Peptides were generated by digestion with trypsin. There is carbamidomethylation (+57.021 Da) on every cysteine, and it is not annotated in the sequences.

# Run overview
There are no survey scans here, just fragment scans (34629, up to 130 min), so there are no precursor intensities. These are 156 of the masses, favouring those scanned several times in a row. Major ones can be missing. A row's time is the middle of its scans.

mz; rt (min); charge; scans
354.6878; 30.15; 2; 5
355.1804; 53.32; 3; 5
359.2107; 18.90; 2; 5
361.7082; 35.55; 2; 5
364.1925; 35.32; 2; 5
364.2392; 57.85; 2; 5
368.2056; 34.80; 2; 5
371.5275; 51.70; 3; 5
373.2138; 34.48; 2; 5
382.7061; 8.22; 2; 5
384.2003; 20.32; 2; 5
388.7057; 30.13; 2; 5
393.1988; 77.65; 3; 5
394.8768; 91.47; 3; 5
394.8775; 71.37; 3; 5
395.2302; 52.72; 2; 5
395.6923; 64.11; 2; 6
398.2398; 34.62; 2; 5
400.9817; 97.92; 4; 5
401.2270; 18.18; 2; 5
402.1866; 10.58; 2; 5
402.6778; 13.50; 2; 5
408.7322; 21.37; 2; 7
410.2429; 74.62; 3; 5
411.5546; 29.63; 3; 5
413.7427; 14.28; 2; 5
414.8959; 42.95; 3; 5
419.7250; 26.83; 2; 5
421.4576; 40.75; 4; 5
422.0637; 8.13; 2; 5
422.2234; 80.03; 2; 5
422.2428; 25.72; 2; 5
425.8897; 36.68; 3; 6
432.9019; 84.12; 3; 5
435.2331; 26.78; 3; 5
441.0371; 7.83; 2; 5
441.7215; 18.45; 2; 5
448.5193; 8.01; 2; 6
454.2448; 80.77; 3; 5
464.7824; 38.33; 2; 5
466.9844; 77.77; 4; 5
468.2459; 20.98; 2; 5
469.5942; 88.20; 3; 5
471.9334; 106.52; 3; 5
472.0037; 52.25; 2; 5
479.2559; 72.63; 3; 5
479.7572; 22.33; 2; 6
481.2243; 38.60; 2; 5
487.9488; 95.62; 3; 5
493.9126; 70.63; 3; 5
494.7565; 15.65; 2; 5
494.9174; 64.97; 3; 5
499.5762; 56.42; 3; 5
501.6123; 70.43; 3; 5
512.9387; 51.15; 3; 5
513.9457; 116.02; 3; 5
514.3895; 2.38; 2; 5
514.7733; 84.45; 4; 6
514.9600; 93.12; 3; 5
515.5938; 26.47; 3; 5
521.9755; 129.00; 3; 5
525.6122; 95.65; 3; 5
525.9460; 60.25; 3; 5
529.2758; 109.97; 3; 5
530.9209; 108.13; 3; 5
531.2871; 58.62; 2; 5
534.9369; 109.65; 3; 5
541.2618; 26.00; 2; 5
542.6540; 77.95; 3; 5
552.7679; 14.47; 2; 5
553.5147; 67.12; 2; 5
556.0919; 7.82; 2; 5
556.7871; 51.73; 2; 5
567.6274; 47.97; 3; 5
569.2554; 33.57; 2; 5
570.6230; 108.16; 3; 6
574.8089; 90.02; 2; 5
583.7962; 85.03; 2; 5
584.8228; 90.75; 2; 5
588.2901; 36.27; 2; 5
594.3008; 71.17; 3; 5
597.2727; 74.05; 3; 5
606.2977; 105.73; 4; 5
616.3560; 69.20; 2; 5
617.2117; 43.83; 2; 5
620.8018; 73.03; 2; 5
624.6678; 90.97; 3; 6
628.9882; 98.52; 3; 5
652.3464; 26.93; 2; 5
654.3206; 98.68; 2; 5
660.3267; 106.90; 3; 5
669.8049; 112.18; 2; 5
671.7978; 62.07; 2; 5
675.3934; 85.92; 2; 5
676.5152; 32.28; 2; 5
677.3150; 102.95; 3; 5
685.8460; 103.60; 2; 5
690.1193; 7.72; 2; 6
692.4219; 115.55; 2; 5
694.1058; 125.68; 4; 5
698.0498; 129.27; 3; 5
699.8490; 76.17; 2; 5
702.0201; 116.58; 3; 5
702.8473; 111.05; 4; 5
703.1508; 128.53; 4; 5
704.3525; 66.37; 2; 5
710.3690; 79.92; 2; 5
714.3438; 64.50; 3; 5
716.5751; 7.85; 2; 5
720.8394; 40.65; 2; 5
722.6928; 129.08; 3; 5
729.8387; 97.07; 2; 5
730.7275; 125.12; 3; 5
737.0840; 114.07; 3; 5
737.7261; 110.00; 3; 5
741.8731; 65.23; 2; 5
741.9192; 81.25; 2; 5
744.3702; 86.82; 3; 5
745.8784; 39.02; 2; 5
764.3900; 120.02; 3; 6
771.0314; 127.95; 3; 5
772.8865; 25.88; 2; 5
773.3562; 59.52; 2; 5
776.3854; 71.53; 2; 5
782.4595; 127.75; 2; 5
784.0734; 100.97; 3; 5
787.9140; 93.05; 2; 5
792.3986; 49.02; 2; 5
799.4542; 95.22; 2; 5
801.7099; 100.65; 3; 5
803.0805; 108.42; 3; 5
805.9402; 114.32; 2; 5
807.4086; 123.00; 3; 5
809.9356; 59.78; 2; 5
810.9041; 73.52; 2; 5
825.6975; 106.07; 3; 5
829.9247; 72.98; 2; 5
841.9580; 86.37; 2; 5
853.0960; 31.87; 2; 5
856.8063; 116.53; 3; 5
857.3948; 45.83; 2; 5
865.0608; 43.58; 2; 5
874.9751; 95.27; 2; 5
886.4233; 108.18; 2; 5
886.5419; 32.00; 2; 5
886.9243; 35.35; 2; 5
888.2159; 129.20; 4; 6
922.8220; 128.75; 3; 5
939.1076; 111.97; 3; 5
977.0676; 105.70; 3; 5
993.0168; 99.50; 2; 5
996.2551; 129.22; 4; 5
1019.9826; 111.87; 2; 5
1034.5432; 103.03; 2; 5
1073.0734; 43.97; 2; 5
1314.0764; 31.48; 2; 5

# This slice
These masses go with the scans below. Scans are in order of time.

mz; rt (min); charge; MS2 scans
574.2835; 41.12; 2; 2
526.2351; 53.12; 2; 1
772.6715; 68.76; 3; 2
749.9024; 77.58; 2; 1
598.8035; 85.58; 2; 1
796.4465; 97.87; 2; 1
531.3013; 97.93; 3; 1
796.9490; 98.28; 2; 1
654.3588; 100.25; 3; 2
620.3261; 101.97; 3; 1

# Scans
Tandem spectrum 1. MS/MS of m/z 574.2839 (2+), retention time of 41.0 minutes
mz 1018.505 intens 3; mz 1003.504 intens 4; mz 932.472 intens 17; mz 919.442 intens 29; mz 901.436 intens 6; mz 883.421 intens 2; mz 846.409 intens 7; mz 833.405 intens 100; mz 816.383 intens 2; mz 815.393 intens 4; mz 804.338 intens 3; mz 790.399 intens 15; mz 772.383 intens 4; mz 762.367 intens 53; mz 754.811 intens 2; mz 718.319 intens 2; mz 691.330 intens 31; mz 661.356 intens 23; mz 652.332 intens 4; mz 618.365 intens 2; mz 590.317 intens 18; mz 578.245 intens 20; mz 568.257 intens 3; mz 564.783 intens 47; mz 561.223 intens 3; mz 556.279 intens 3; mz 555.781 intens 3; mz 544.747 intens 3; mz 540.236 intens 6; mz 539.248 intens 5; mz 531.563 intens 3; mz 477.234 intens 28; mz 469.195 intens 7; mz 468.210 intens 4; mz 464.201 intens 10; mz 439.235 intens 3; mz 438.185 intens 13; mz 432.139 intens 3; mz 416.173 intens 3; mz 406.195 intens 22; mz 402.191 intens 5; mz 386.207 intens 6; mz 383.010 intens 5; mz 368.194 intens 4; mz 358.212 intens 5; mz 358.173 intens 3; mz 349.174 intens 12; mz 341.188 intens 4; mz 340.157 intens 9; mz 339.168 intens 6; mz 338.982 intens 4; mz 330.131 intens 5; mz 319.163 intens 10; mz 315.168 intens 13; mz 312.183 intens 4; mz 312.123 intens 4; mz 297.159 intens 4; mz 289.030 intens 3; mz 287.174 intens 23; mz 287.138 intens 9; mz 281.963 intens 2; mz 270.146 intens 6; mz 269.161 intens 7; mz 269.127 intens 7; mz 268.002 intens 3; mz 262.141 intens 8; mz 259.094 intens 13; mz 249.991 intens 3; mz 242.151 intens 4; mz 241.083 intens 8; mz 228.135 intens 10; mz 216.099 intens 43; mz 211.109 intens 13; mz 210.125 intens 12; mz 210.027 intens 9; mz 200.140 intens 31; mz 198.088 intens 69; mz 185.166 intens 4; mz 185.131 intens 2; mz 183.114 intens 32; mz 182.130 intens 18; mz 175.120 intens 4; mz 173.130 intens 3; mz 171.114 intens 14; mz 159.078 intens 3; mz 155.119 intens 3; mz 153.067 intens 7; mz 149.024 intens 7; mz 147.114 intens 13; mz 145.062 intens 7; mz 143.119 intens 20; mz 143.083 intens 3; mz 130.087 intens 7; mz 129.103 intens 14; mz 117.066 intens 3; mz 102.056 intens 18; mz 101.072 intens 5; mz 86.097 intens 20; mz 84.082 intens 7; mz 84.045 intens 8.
Fragment assignments: y1 +K (147.114), y2 +D (262.141), y3 +S (349.174), y4 +D (464.201), y5 +N (578.245), y6 +L (691.330), y7 +A (762.367), y8 +A (833.405), y9 +V (932.472), y10 +A (1003.504), b2 +GS (145.062), b3 +A (216.099), b4 +V (315.168), b5 +A (386.207), y1-H2O (129.103), y1-NH3 (130.087), y5-NH3 (561.223), y8-H2O (815.393), y8-NH3 (816.383), b3-H2O (198.088), b4-H2O (297.159), b5-H2O (368.194), b6-H2O (439.235), a2 (117.066), a4 (287.174), a5 (358.212), int AA (143.083), int AV-CO (143.119), int SA (159.078), int AV (171.114), int AL (185.131), int LN-CO (200.140), int LN (228.135), int AVA (242.151), int NDSD (432.139), imm(K-NH3) (84.082), imm(L/I) (86.097)
Match: GSAVAALNDSDK (prob. 0.99)

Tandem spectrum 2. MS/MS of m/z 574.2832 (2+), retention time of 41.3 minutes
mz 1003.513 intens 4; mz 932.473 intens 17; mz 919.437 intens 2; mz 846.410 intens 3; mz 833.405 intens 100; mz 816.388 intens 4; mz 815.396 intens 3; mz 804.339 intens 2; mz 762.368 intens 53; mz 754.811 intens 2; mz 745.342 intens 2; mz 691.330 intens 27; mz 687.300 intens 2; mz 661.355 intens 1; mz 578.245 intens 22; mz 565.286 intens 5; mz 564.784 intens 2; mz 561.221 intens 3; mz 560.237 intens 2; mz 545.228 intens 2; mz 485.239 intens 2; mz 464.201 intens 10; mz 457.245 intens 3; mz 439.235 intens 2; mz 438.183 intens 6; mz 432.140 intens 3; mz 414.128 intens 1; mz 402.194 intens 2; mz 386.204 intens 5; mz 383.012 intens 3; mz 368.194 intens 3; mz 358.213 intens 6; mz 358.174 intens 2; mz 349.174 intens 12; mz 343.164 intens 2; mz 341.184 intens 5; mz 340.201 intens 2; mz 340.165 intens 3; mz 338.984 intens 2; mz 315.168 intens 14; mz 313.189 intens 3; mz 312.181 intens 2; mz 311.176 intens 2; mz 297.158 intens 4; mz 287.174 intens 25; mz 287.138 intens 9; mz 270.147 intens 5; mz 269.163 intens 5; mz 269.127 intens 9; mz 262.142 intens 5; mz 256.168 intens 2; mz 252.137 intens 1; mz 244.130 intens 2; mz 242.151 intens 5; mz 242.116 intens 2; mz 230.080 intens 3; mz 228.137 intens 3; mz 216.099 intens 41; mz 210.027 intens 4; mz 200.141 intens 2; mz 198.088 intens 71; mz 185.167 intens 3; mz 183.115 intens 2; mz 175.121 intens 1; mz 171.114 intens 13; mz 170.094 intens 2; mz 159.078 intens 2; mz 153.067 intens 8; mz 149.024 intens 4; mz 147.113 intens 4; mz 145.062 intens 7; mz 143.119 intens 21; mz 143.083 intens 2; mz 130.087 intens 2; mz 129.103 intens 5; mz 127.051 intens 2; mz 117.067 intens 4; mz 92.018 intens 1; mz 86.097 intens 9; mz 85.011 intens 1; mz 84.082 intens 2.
Same precursor as scan 1 and at about the same time. Shared peaks include that scan's y3, y4, y5, y6, y7, y8, y9 and y10.
Fragment assignments: y1 +K (147.113), y2 +D (262.142), y3 +S (349.174), y4 +D (464.201), y5 +N (578.245), y6 +L (691.330), y7 +A (762.368), y8 +A (833.405), y9 +V (932.473), y10 +A (1003.513), b2 +GS (145.062), b3 +A (216.099), b4 +V (315.168), b5 +A (386.204), b6 +A (457.245), y1-H2O (129.103), y1-NH3 (130.087), y2-H2O (244.130), y5-H2O (560.237), y5-NH3 (561.221), y7-NH3 (745.342), y8-H2O (815.396), b2-H2O (127.051), b3-H2O (198.088), b4-H2O (297.158), b5-H2O (368.194), b6-H2O (439.235), a2 (117.067), a4 (287.174), a5 (358.213), parent-H2O(2+) (565.286), int AA (143.083), int AV-CO (143.119), int SA (159.078), int AV (171.114), int LN-CO (200.141), int LN (228.137), int ND (230.080), int AVA (242.151), int AAL (256.168), int AVAA (313.189), int LND (343.164), int NDSD (432.140), imm(K-NH3) (84.082), imm(L/I) (86.097)
Match: GSAVAALNDSDK (prob. 0.99)

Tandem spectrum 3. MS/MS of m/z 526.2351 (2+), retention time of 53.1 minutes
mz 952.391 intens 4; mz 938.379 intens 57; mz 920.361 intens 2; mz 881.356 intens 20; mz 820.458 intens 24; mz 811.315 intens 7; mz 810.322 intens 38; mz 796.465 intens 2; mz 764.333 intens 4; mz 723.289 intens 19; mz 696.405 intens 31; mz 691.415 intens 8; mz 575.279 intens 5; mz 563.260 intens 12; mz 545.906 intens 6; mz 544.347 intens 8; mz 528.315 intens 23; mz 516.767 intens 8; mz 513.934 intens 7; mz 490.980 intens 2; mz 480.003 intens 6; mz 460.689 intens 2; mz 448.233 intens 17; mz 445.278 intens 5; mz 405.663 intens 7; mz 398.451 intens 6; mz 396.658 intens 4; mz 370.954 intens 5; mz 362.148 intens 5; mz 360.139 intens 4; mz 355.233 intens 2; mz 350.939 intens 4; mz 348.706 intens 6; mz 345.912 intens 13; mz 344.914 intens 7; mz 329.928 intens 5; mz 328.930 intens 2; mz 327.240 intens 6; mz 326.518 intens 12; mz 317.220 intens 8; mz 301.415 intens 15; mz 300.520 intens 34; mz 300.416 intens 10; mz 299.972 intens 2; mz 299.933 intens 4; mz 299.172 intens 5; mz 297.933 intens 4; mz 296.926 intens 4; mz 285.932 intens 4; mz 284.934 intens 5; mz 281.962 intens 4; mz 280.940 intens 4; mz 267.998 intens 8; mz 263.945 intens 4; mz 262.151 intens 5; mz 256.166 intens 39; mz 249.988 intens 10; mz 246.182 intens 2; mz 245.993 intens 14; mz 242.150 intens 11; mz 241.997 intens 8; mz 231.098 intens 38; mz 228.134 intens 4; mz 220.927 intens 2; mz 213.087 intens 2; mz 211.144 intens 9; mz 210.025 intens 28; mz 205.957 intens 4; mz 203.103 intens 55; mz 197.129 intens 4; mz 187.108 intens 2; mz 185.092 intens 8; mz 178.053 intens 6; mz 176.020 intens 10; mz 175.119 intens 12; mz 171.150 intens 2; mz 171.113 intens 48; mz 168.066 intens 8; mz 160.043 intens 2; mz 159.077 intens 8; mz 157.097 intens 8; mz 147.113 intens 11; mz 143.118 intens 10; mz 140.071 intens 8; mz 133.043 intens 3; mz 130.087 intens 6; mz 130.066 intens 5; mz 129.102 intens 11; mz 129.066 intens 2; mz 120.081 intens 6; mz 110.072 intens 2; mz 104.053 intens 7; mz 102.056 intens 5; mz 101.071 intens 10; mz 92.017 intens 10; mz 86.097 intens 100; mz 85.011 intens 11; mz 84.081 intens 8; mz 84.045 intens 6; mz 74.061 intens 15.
Fragment assignments: y1 +R (175.119), y2 +S (262.151), y3 +W (448.233), y4 +D (563.260), y5 +C (723.289), y5(2+) (362.148), y6 +S (810.322), y6(2+) (405.663), y7 +A (881.356), y8 +G (938.379), b2 +LG (171.113), b3 +A (242.150), y6-H2O(2+) (396.658), y8-H2O (920.361), y8-H2O(2+) (460.689), a2 (143.118), imm(L/I) (86.097), imm(C(cam)) (133.043)
Match: LGASCDWSR (prob. 0.99)
Probable co-eluting peptide: TEEFVQAVK (2+), giving y1 (147.113), b2 (231.098), y2 (246.182), y3 (317.220), b3 (360.139), y4 (445.278), y5 (544.347), y6 (691.415), y7 (820.458)

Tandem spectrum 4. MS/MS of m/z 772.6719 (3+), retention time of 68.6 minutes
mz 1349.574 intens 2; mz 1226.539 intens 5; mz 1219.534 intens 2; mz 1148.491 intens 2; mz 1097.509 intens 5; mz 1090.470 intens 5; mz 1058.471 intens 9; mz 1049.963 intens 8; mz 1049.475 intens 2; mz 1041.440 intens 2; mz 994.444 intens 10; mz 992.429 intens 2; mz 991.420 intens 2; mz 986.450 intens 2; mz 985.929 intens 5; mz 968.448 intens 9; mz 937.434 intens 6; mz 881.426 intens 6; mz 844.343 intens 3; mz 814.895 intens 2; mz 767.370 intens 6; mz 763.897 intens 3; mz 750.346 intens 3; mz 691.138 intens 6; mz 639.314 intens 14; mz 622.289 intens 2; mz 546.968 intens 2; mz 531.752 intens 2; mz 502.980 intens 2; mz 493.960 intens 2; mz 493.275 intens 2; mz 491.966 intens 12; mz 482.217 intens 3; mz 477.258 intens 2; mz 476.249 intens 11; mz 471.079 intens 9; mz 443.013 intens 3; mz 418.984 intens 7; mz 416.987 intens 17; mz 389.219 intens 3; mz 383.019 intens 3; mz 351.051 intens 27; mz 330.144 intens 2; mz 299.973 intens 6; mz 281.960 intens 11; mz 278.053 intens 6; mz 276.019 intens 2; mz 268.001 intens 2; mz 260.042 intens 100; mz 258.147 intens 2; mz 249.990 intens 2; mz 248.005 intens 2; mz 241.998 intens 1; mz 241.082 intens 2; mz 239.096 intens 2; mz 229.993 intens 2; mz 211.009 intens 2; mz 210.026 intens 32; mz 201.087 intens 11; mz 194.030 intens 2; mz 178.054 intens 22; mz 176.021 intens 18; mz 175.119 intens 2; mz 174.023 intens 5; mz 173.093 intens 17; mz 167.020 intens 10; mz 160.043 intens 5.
Fragment assignments: y3 +NQK (389.219), y4 +S (476.249), y5 +Y (639.314), y6 +Q (767.370), y7 +N (881.426), y8 +S (968.448), y9 +E (1097.509), y10 +E (1226.539), y13(2+) +RFV (814.895), y16(2+) +DED (994.444), y17(2+) +Q (1058.471), b2 +AE (201.087), b7 (844.343), b8 +F (991.420), b9 +V (1090.470), b10 +E (1219.534), y2-NH3 (258.147), y5-NH3 (622.289), y6-NH3 (750.346), y16-NH3(2+) (985.929), y17-H2O(2+) (1049.475), y17-NH3(2+) (1049.963), a2 (173.093), int SNQ (330.144), b8+i (992.429)
Match: AEQDEDRFVEESNQYSNQK (prob. 0.99)

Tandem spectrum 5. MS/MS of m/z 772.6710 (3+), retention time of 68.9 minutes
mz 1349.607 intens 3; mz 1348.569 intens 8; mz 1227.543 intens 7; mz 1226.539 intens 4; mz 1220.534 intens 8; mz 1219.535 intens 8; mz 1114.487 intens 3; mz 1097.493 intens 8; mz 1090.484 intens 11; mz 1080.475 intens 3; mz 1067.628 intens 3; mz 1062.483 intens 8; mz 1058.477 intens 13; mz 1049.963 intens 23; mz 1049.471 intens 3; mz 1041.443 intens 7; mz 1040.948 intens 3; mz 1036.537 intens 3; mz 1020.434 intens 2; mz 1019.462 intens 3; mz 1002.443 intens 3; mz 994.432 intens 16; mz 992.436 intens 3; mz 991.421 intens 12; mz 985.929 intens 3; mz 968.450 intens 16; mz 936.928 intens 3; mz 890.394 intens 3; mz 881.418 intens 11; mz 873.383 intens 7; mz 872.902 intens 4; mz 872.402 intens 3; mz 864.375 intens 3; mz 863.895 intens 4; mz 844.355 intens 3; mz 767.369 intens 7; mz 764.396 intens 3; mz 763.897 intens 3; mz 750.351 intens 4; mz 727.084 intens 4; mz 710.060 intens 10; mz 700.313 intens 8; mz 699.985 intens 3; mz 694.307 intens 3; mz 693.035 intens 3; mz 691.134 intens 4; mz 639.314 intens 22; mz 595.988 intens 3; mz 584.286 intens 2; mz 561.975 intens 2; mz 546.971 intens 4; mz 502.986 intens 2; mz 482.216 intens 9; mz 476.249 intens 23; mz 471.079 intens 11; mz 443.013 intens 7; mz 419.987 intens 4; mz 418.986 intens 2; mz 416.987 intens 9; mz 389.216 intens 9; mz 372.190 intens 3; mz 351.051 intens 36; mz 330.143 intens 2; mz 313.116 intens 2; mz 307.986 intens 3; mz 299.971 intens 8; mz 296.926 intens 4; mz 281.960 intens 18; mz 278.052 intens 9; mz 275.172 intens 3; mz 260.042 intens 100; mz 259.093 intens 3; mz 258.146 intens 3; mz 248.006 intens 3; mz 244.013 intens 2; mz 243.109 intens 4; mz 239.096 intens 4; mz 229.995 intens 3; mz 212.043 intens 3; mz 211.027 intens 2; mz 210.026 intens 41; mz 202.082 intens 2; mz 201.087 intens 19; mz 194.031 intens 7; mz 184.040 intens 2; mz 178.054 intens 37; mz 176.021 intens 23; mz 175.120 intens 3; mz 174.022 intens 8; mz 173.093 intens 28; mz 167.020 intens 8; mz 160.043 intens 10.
Same precursor as scan 4 and at about the same time. The peaks in common include that scan's y5, y6, y7, y8, y9, y10, y16(2+) and y17(2+).
Fragment assignments: y2 +QK (275.172), y3 +N (389.216), y4 +S (476.249), y5 +Y (639.314), y6 +Q (767.369), y7 +N (881.418), y8 +S (968.450), y9 +E (1097.493), y10 +E (1226.539), y14(2+) (872.402), y15(2+) +E (936.928), y16(2+) +D (994.432), y17(2+) +Q (1058.477), b2 +AE (201.087), b7 (844.355), b8 +F (991.421), b9 +V (1090.484), b10 +E (1219.535), b11 +E (1348.569), y2-NH3 (258.146), y3-NH3 (372.190), y6-NH3 (750.351), y7-NH3 (864.375), y9-NH3 (1080.475), y14-NH3(2+) (863.895), y16-NH3(2+) (985.929), y17-H2O(2+) (1049.471), y17-NH3(2+) (1049.963), y18-NH3(2+) (1114.487), a2 (173.093), int SNQ (330.143), y14(2+)+i (872.902), b10+i (1220.534)
Match: AEQDEDRFVEESNQYSNQK (prob. 0.99)

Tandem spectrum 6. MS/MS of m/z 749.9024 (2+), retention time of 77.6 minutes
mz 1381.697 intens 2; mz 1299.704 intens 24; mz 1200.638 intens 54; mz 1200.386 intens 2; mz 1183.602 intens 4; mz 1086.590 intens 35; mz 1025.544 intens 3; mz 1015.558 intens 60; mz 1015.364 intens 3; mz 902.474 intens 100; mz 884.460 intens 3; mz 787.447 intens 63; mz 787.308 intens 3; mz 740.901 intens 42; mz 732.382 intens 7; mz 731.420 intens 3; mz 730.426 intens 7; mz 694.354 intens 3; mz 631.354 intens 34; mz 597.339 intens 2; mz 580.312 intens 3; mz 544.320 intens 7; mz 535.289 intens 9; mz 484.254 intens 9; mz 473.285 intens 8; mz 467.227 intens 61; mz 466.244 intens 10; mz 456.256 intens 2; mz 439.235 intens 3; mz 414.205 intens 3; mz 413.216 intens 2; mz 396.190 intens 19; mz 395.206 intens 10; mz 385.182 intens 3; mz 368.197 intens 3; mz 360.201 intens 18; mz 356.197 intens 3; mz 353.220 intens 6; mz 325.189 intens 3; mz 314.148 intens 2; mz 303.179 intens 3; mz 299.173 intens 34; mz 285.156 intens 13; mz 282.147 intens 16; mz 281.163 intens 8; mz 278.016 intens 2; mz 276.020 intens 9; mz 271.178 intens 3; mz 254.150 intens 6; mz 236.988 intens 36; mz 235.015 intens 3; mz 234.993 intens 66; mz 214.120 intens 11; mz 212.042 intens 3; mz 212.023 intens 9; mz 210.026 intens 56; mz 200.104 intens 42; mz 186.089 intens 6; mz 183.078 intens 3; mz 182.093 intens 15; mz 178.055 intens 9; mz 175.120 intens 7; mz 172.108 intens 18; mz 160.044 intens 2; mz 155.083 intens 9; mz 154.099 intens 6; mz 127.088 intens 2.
Fragment assignments: y1 +R (175.120), y3 +GA (303.179), y4 +G (360.201), y5 +I (473.285), y6 +A (544.320), y7 +S (631.354), y8 +V (730.426), y9 +G (787.447), y10 +D (902.474), y11 +I (1015.558), y12 +A (1086.590), y13 +N (1200.638), y14 +V (1299.704), b2 +QA (200.104), b3 +V (299.173), b4 +N (413.216), b5 +A (484.254), b6 +I (597.339), y5-NH3 (456.256), y10-H2O (884.460), y12-NH3(2+) (535.289), y13-NH3 (1183.602), b2-H2O (182.093), b2-NH3 (183.078), b3-H2O (281.163), b3-NH3 (282.147), b4-H2O (395.206), b4-NH3 (396.190), b5-H2O (466.244), b5-NH3 (467.227), b6-NH3 (580.312), b7-H2O (694.354), a2 (172.108), a3 (271.178), parent-H2O(2+) (740.901), int NA (186.089), int VN (214.120), int AVN (285.156), int AVNA (356.197)
Match: QAVNAIDGVSAIGGAR (prob. 0.99)

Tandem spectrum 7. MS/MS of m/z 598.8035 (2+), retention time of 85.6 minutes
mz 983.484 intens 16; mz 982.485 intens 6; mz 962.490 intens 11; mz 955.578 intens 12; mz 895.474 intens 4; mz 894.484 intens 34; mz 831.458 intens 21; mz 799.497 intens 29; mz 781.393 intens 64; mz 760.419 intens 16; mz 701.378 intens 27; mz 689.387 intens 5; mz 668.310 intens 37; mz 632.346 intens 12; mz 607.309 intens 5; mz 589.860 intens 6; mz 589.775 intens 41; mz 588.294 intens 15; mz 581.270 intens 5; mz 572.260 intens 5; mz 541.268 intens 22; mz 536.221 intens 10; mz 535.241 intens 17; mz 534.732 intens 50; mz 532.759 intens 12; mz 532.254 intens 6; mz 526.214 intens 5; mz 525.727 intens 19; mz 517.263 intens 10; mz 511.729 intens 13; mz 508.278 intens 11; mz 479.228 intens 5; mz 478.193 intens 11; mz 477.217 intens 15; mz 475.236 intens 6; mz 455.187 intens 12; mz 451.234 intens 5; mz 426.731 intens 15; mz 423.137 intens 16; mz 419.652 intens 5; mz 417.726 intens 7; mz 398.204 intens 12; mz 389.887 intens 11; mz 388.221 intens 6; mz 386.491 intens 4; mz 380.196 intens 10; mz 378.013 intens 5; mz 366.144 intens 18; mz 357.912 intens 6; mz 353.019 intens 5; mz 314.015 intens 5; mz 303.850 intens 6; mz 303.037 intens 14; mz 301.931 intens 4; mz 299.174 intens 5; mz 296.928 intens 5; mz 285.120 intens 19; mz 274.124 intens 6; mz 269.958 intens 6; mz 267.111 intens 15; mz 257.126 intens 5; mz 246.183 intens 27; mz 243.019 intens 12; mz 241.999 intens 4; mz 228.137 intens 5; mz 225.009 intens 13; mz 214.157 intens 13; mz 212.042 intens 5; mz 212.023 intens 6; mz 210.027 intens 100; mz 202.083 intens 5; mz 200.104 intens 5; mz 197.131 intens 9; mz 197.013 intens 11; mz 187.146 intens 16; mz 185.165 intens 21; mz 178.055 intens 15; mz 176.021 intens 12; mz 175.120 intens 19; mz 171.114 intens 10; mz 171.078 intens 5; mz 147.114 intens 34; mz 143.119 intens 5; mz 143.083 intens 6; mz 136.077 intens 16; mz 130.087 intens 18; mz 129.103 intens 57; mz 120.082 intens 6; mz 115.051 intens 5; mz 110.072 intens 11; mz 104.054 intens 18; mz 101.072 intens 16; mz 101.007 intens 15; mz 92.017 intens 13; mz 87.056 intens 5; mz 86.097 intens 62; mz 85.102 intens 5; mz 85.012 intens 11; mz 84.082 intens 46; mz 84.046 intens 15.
Fragment assignments: y1 +K (147.114), y2 +V (246.183), y4 +FD (508.278), y5 +C (668.310), y6 +I (781.393), y7 +L (894.484), b2 +GG (115.051), b3 +S (202.083), y1-H2O (129.103), y1-NH3 (130.087), b4-H2O (285.120), b5-H2O (398.204), a2 (87.056), int CFD (423.137), int ICFD (536.221), imm(K-NH3) (84.082), imm(L/I) (86.097), imm(F) (120.082)
Match: GGSTLICFDVK (prob. 0.99)

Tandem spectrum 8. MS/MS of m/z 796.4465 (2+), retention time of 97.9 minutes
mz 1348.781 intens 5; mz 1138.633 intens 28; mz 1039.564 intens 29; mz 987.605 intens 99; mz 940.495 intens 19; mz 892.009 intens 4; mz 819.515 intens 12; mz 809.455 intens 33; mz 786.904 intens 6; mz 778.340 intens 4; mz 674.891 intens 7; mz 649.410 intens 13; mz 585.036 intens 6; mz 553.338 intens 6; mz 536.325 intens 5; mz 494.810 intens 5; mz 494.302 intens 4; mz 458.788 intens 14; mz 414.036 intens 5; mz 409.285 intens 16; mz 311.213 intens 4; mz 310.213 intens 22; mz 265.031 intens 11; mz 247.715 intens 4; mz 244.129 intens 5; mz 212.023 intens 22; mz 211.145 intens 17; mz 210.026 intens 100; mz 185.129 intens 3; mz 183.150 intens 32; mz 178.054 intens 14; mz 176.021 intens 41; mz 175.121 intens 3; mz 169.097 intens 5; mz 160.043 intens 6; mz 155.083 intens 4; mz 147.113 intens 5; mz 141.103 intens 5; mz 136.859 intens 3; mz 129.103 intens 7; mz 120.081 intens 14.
Fragment assignments: y1 +K (147.113), y7 (809.455), y8 +M (940.495), y9 +V (1039.564), y10 +V (1138.633), y12 +PI (1348.781), y12(2+) (674.891), b3 +SGV (244.129), b6 +PIV (553.338), y1-H2O (129.103), int VPI (310.213), int VPIV (409.285)
Match: SGVPIVVMPLDVTHK (prob. 0.90)

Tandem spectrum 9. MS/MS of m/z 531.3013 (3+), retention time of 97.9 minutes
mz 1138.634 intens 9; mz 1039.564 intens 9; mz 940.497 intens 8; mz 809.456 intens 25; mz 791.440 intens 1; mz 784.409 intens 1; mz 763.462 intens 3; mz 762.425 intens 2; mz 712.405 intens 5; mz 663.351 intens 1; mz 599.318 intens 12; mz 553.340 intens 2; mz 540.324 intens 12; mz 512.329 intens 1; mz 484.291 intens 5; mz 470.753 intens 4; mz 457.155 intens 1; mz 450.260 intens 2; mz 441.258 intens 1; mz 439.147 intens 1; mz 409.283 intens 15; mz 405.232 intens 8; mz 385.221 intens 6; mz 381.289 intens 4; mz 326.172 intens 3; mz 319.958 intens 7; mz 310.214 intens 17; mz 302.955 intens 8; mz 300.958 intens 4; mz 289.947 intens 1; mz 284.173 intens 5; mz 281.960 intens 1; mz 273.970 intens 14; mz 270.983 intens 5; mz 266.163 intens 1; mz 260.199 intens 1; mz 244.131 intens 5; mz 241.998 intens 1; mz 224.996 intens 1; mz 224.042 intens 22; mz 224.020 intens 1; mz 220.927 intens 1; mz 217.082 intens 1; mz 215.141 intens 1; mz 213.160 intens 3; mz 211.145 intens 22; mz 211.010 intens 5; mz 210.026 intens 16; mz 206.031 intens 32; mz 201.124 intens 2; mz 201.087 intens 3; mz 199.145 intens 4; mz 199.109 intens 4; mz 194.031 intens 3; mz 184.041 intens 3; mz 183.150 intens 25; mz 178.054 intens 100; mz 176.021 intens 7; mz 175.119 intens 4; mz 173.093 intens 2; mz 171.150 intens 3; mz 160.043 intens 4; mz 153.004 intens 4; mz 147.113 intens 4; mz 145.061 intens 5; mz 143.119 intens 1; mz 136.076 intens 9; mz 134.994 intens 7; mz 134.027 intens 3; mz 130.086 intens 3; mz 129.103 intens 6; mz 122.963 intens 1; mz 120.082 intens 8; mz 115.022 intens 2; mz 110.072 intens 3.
The same neutral mass as scan 8, in a different charge state and at about the same time. The peaks in common include scan 8's b3, b6, y1, y7, y8, y9 and y10.
Fragment assignments: y1 +K (147.113), y2 +H (284.173), y3 +T (385.221), y4 +V (484.291), y5 +D (599.318), y6 +L (712.405), y7 +P (809.456), y7(2+) (405.232), y8 +M (940.497), y8(2+) (470.753), y9 +V (1039.564), y10 +V (1138.634), y12(3+) +PI (450.260), b2 +SG (145.061), b3 +V (244.131), b6 +PIV (553.340), y1-H2O (129.103), y1-NH3 (130.086), y2-H2O (266.163), y7-H2O (791.440), int VPI (310.214), int PLD (326.172), int VPIV (409.283), int VMPL (441.258), int PIVVM (540.324), int PLDVTH (663.351), imm(H) (110.072)
Match: SGVPIVVMPLDVTHK (prob. 0.99)

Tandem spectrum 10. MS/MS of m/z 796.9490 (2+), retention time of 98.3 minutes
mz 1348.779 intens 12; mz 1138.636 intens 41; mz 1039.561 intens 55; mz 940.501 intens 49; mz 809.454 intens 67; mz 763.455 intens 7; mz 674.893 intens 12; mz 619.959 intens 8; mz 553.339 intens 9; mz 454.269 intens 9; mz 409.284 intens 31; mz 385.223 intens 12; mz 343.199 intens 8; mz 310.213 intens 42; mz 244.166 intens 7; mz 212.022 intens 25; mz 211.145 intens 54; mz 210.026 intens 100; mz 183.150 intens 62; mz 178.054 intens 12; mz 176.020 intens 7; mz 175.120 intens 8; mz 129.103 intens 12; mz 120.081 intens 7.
Fragment assignments: y3 +THK (385.223), y7 (809.454), y8 +M (940.501), y9 +V (1039.561), y10 +V (1138.636), y12 +PI (1348.779), y12(2+) (674.893), b5 (454.269), b6 +V (553.339), y1-H2O (129.103), int PI-CO (183.150), int PI (211.145), int VPI (310.213), int VPIV (409.284)
Match: SGVPIVVMPLDVTHK as its M+1 isotope (prob. 0.90)

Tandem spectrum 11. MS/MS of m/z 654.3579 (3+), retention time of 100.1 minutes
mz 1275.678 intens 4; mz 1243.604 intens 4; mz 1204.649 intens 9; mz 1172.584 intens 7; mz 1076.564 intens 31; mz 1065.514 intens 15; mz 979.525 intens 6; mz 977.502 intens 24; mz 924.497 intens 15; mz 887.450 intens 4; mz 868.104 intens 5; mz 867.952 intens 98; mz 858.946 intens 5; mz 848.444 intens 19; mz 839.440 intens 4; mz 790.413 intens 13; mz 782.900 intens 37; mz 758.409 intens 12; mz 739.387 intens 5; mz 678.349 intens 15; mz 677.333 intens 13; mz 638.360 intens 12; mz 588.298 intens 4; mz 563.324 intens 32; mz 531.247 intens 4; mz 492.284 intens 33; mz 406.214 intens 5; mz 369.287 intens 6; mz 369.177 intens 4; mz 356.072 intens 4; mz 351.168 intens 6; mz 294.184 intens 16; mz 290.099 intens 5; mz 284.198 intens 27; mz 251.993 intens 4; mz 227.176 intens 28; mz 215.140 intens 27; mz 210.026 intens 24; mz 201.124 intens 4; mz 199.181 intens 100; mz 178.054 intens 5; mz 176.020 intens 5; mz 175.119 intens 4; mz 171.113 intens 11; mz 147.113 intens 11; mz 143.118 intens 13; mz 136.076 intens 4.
Fragment assignments: y1 +K (147.113), y2 +F (294.184), y4 +PT (492.284), y5 +A (563.324), y6 +D (678.349), y8 +GI (848.444), y9 +E (977.502), y10 +V (1076.564), y11 +K (1204.649), y12 +A (1275.678), y12(2+) (638.360), y14(2+) +SD (739.387), y15(2+) +S (782.900), y16(2+) +I (839.440), y17(2+) +G (867.952), y18(2+) +I (924.497), b2 +II (227.176), b3 +G (284.198), y17-H2O(2+) (858.946), a2 (199.181), int IG-CO (143.118), int IG (171.113), int IS (201.124), int SSD (290.099)
Match: IIGISSDAKVEGIDAPTFK (prob. 0.99)

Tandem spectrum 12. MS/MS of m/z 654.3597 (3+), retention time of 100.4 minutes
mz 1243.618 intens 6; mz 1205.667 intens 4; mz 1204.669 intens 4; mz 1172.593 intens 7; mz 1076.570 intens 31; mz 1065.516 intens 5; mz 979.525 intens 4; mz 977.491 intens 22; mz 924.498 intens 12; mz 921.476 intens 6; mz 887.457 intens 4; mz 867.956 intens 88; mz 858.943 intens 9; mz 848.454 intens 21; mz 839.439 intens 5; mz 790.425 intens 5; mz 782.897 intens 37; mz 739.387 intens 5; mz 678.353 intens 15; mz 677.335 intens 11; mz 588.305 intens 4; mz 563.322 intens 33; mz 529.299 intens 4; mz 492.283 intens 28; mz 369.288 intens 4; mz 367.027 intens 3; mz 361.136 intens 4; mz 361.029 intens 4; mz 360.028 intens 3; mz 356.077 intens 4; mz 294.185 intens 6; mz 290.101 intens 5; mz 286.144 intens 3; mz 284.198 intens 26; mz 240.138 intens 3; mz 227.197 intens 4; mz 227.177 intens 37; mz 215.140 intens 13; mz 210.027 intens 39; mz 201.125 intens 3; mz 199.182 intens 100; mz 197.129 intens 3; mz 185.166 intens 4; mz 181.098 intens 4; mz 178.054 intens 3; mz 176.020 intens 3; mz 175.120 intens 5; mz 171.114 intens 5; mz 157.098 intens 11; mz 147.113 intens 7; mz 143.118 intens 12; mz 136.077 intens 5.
The same precursor as scan 11 and at about the same time. The peaks in common include scan 11's y9, y10, y11, y14(2+), y15(2+), y16(2+), y17(2+) and y18(2+).
Fragment assignments: y1 +K (147.113), y2 +F (294.185), y4 +PT (492.283), y5 +A (563.322), y6 +D (678.353), y8 +GI (848.454), y9 +E (977.491), y10 +V (1076.570), y11 +K (1204.669), y14(2+) +SDA (739.387), y15(2+) +S (782.897), y16(2+) +I (839.439), y17(2+) +G (867.956), y18(2+) +I (924.498), b2 +II (227.177), b3 +G (284.198), y17-H2O(2+) (858.943), a2 (199.182), int IG-CO (143.118), int IG (171.114), int IS (201.125), int VEG (286.144), int SSD (290.101), int SSDA (361.136), y11+i (1205.667)
Match: IIGISSDAKVEGIDAPTFK (prob. 0.99)

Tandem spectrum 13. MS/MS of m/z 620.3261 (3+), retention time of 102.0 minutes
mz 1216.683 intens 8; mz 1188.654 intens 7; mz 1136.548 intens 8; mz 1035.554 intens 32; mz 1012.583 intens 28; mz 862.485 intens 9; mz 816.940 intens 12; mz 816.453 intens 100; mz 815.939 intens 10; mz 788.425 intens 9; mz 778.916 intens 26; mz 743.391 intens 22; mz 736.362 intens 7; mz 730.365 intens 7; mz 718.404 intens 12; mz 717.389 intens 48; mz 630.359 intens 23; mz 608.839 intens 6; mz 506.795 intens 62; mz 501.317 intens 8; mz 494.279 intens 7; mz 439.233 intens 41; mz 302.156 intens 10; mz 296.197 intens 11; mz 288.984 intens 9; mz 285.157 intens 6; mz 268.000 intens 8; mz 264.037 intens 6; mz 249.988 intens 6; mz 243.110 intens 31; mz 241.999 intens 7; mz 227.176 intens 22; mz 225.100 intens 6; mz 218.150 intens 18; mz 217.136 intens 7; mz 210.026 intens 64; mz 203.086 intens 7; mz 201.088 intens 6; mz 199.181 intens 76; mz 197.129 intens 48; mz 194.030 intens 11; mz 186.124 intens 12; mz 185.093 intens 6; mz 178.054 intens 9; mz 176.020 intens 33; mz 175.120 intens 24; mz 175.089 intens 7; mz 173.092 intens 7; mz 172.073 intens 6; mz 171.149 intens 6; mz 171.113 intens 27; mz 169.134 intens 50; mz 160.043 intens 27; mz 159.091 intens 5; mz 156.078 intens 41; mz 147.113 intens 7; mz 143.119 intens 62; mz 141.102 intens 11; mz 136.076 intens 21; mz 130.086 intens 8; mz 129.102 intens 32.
Fragment assignments: y1 +H (156.078), y2 +S (243.110), y4 +PV (439.233), y10 (1035.554), y14(2+) (743.391), y15(2+) +A (778.916), b2 +GL (171.113), b3 +M (302.156), y2-H2O (225.100), a2 (143.119)
Match: GLMAAEIHPDLGTLPVSH as its M+1 isotope (prob. 0.90)

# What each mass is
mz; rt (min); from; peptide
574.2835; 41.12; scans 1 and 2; GSAVAALNDSDK
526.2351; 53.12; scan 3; LGASCDWSR
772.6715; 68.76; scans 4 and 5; AEQDEDRFVEESNQYSNQK
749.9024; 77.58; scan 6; QAVNAIDGVSAIGGAR
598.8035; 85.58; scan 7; GGSTLICFDVK
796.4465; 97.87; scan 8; SGVPIVVMPLDVTHK
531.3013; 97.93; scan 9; SGVPIVVMPLDVTHK
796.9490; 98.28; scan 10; SGVPIVVMPLDVTHK as its M+1 isotope
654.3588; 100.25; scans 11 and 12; IIGISSDAKVEGIDAPTFK
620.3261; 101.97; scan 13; GLMAAEIHPDLGTLPVSH as its M+1 isotope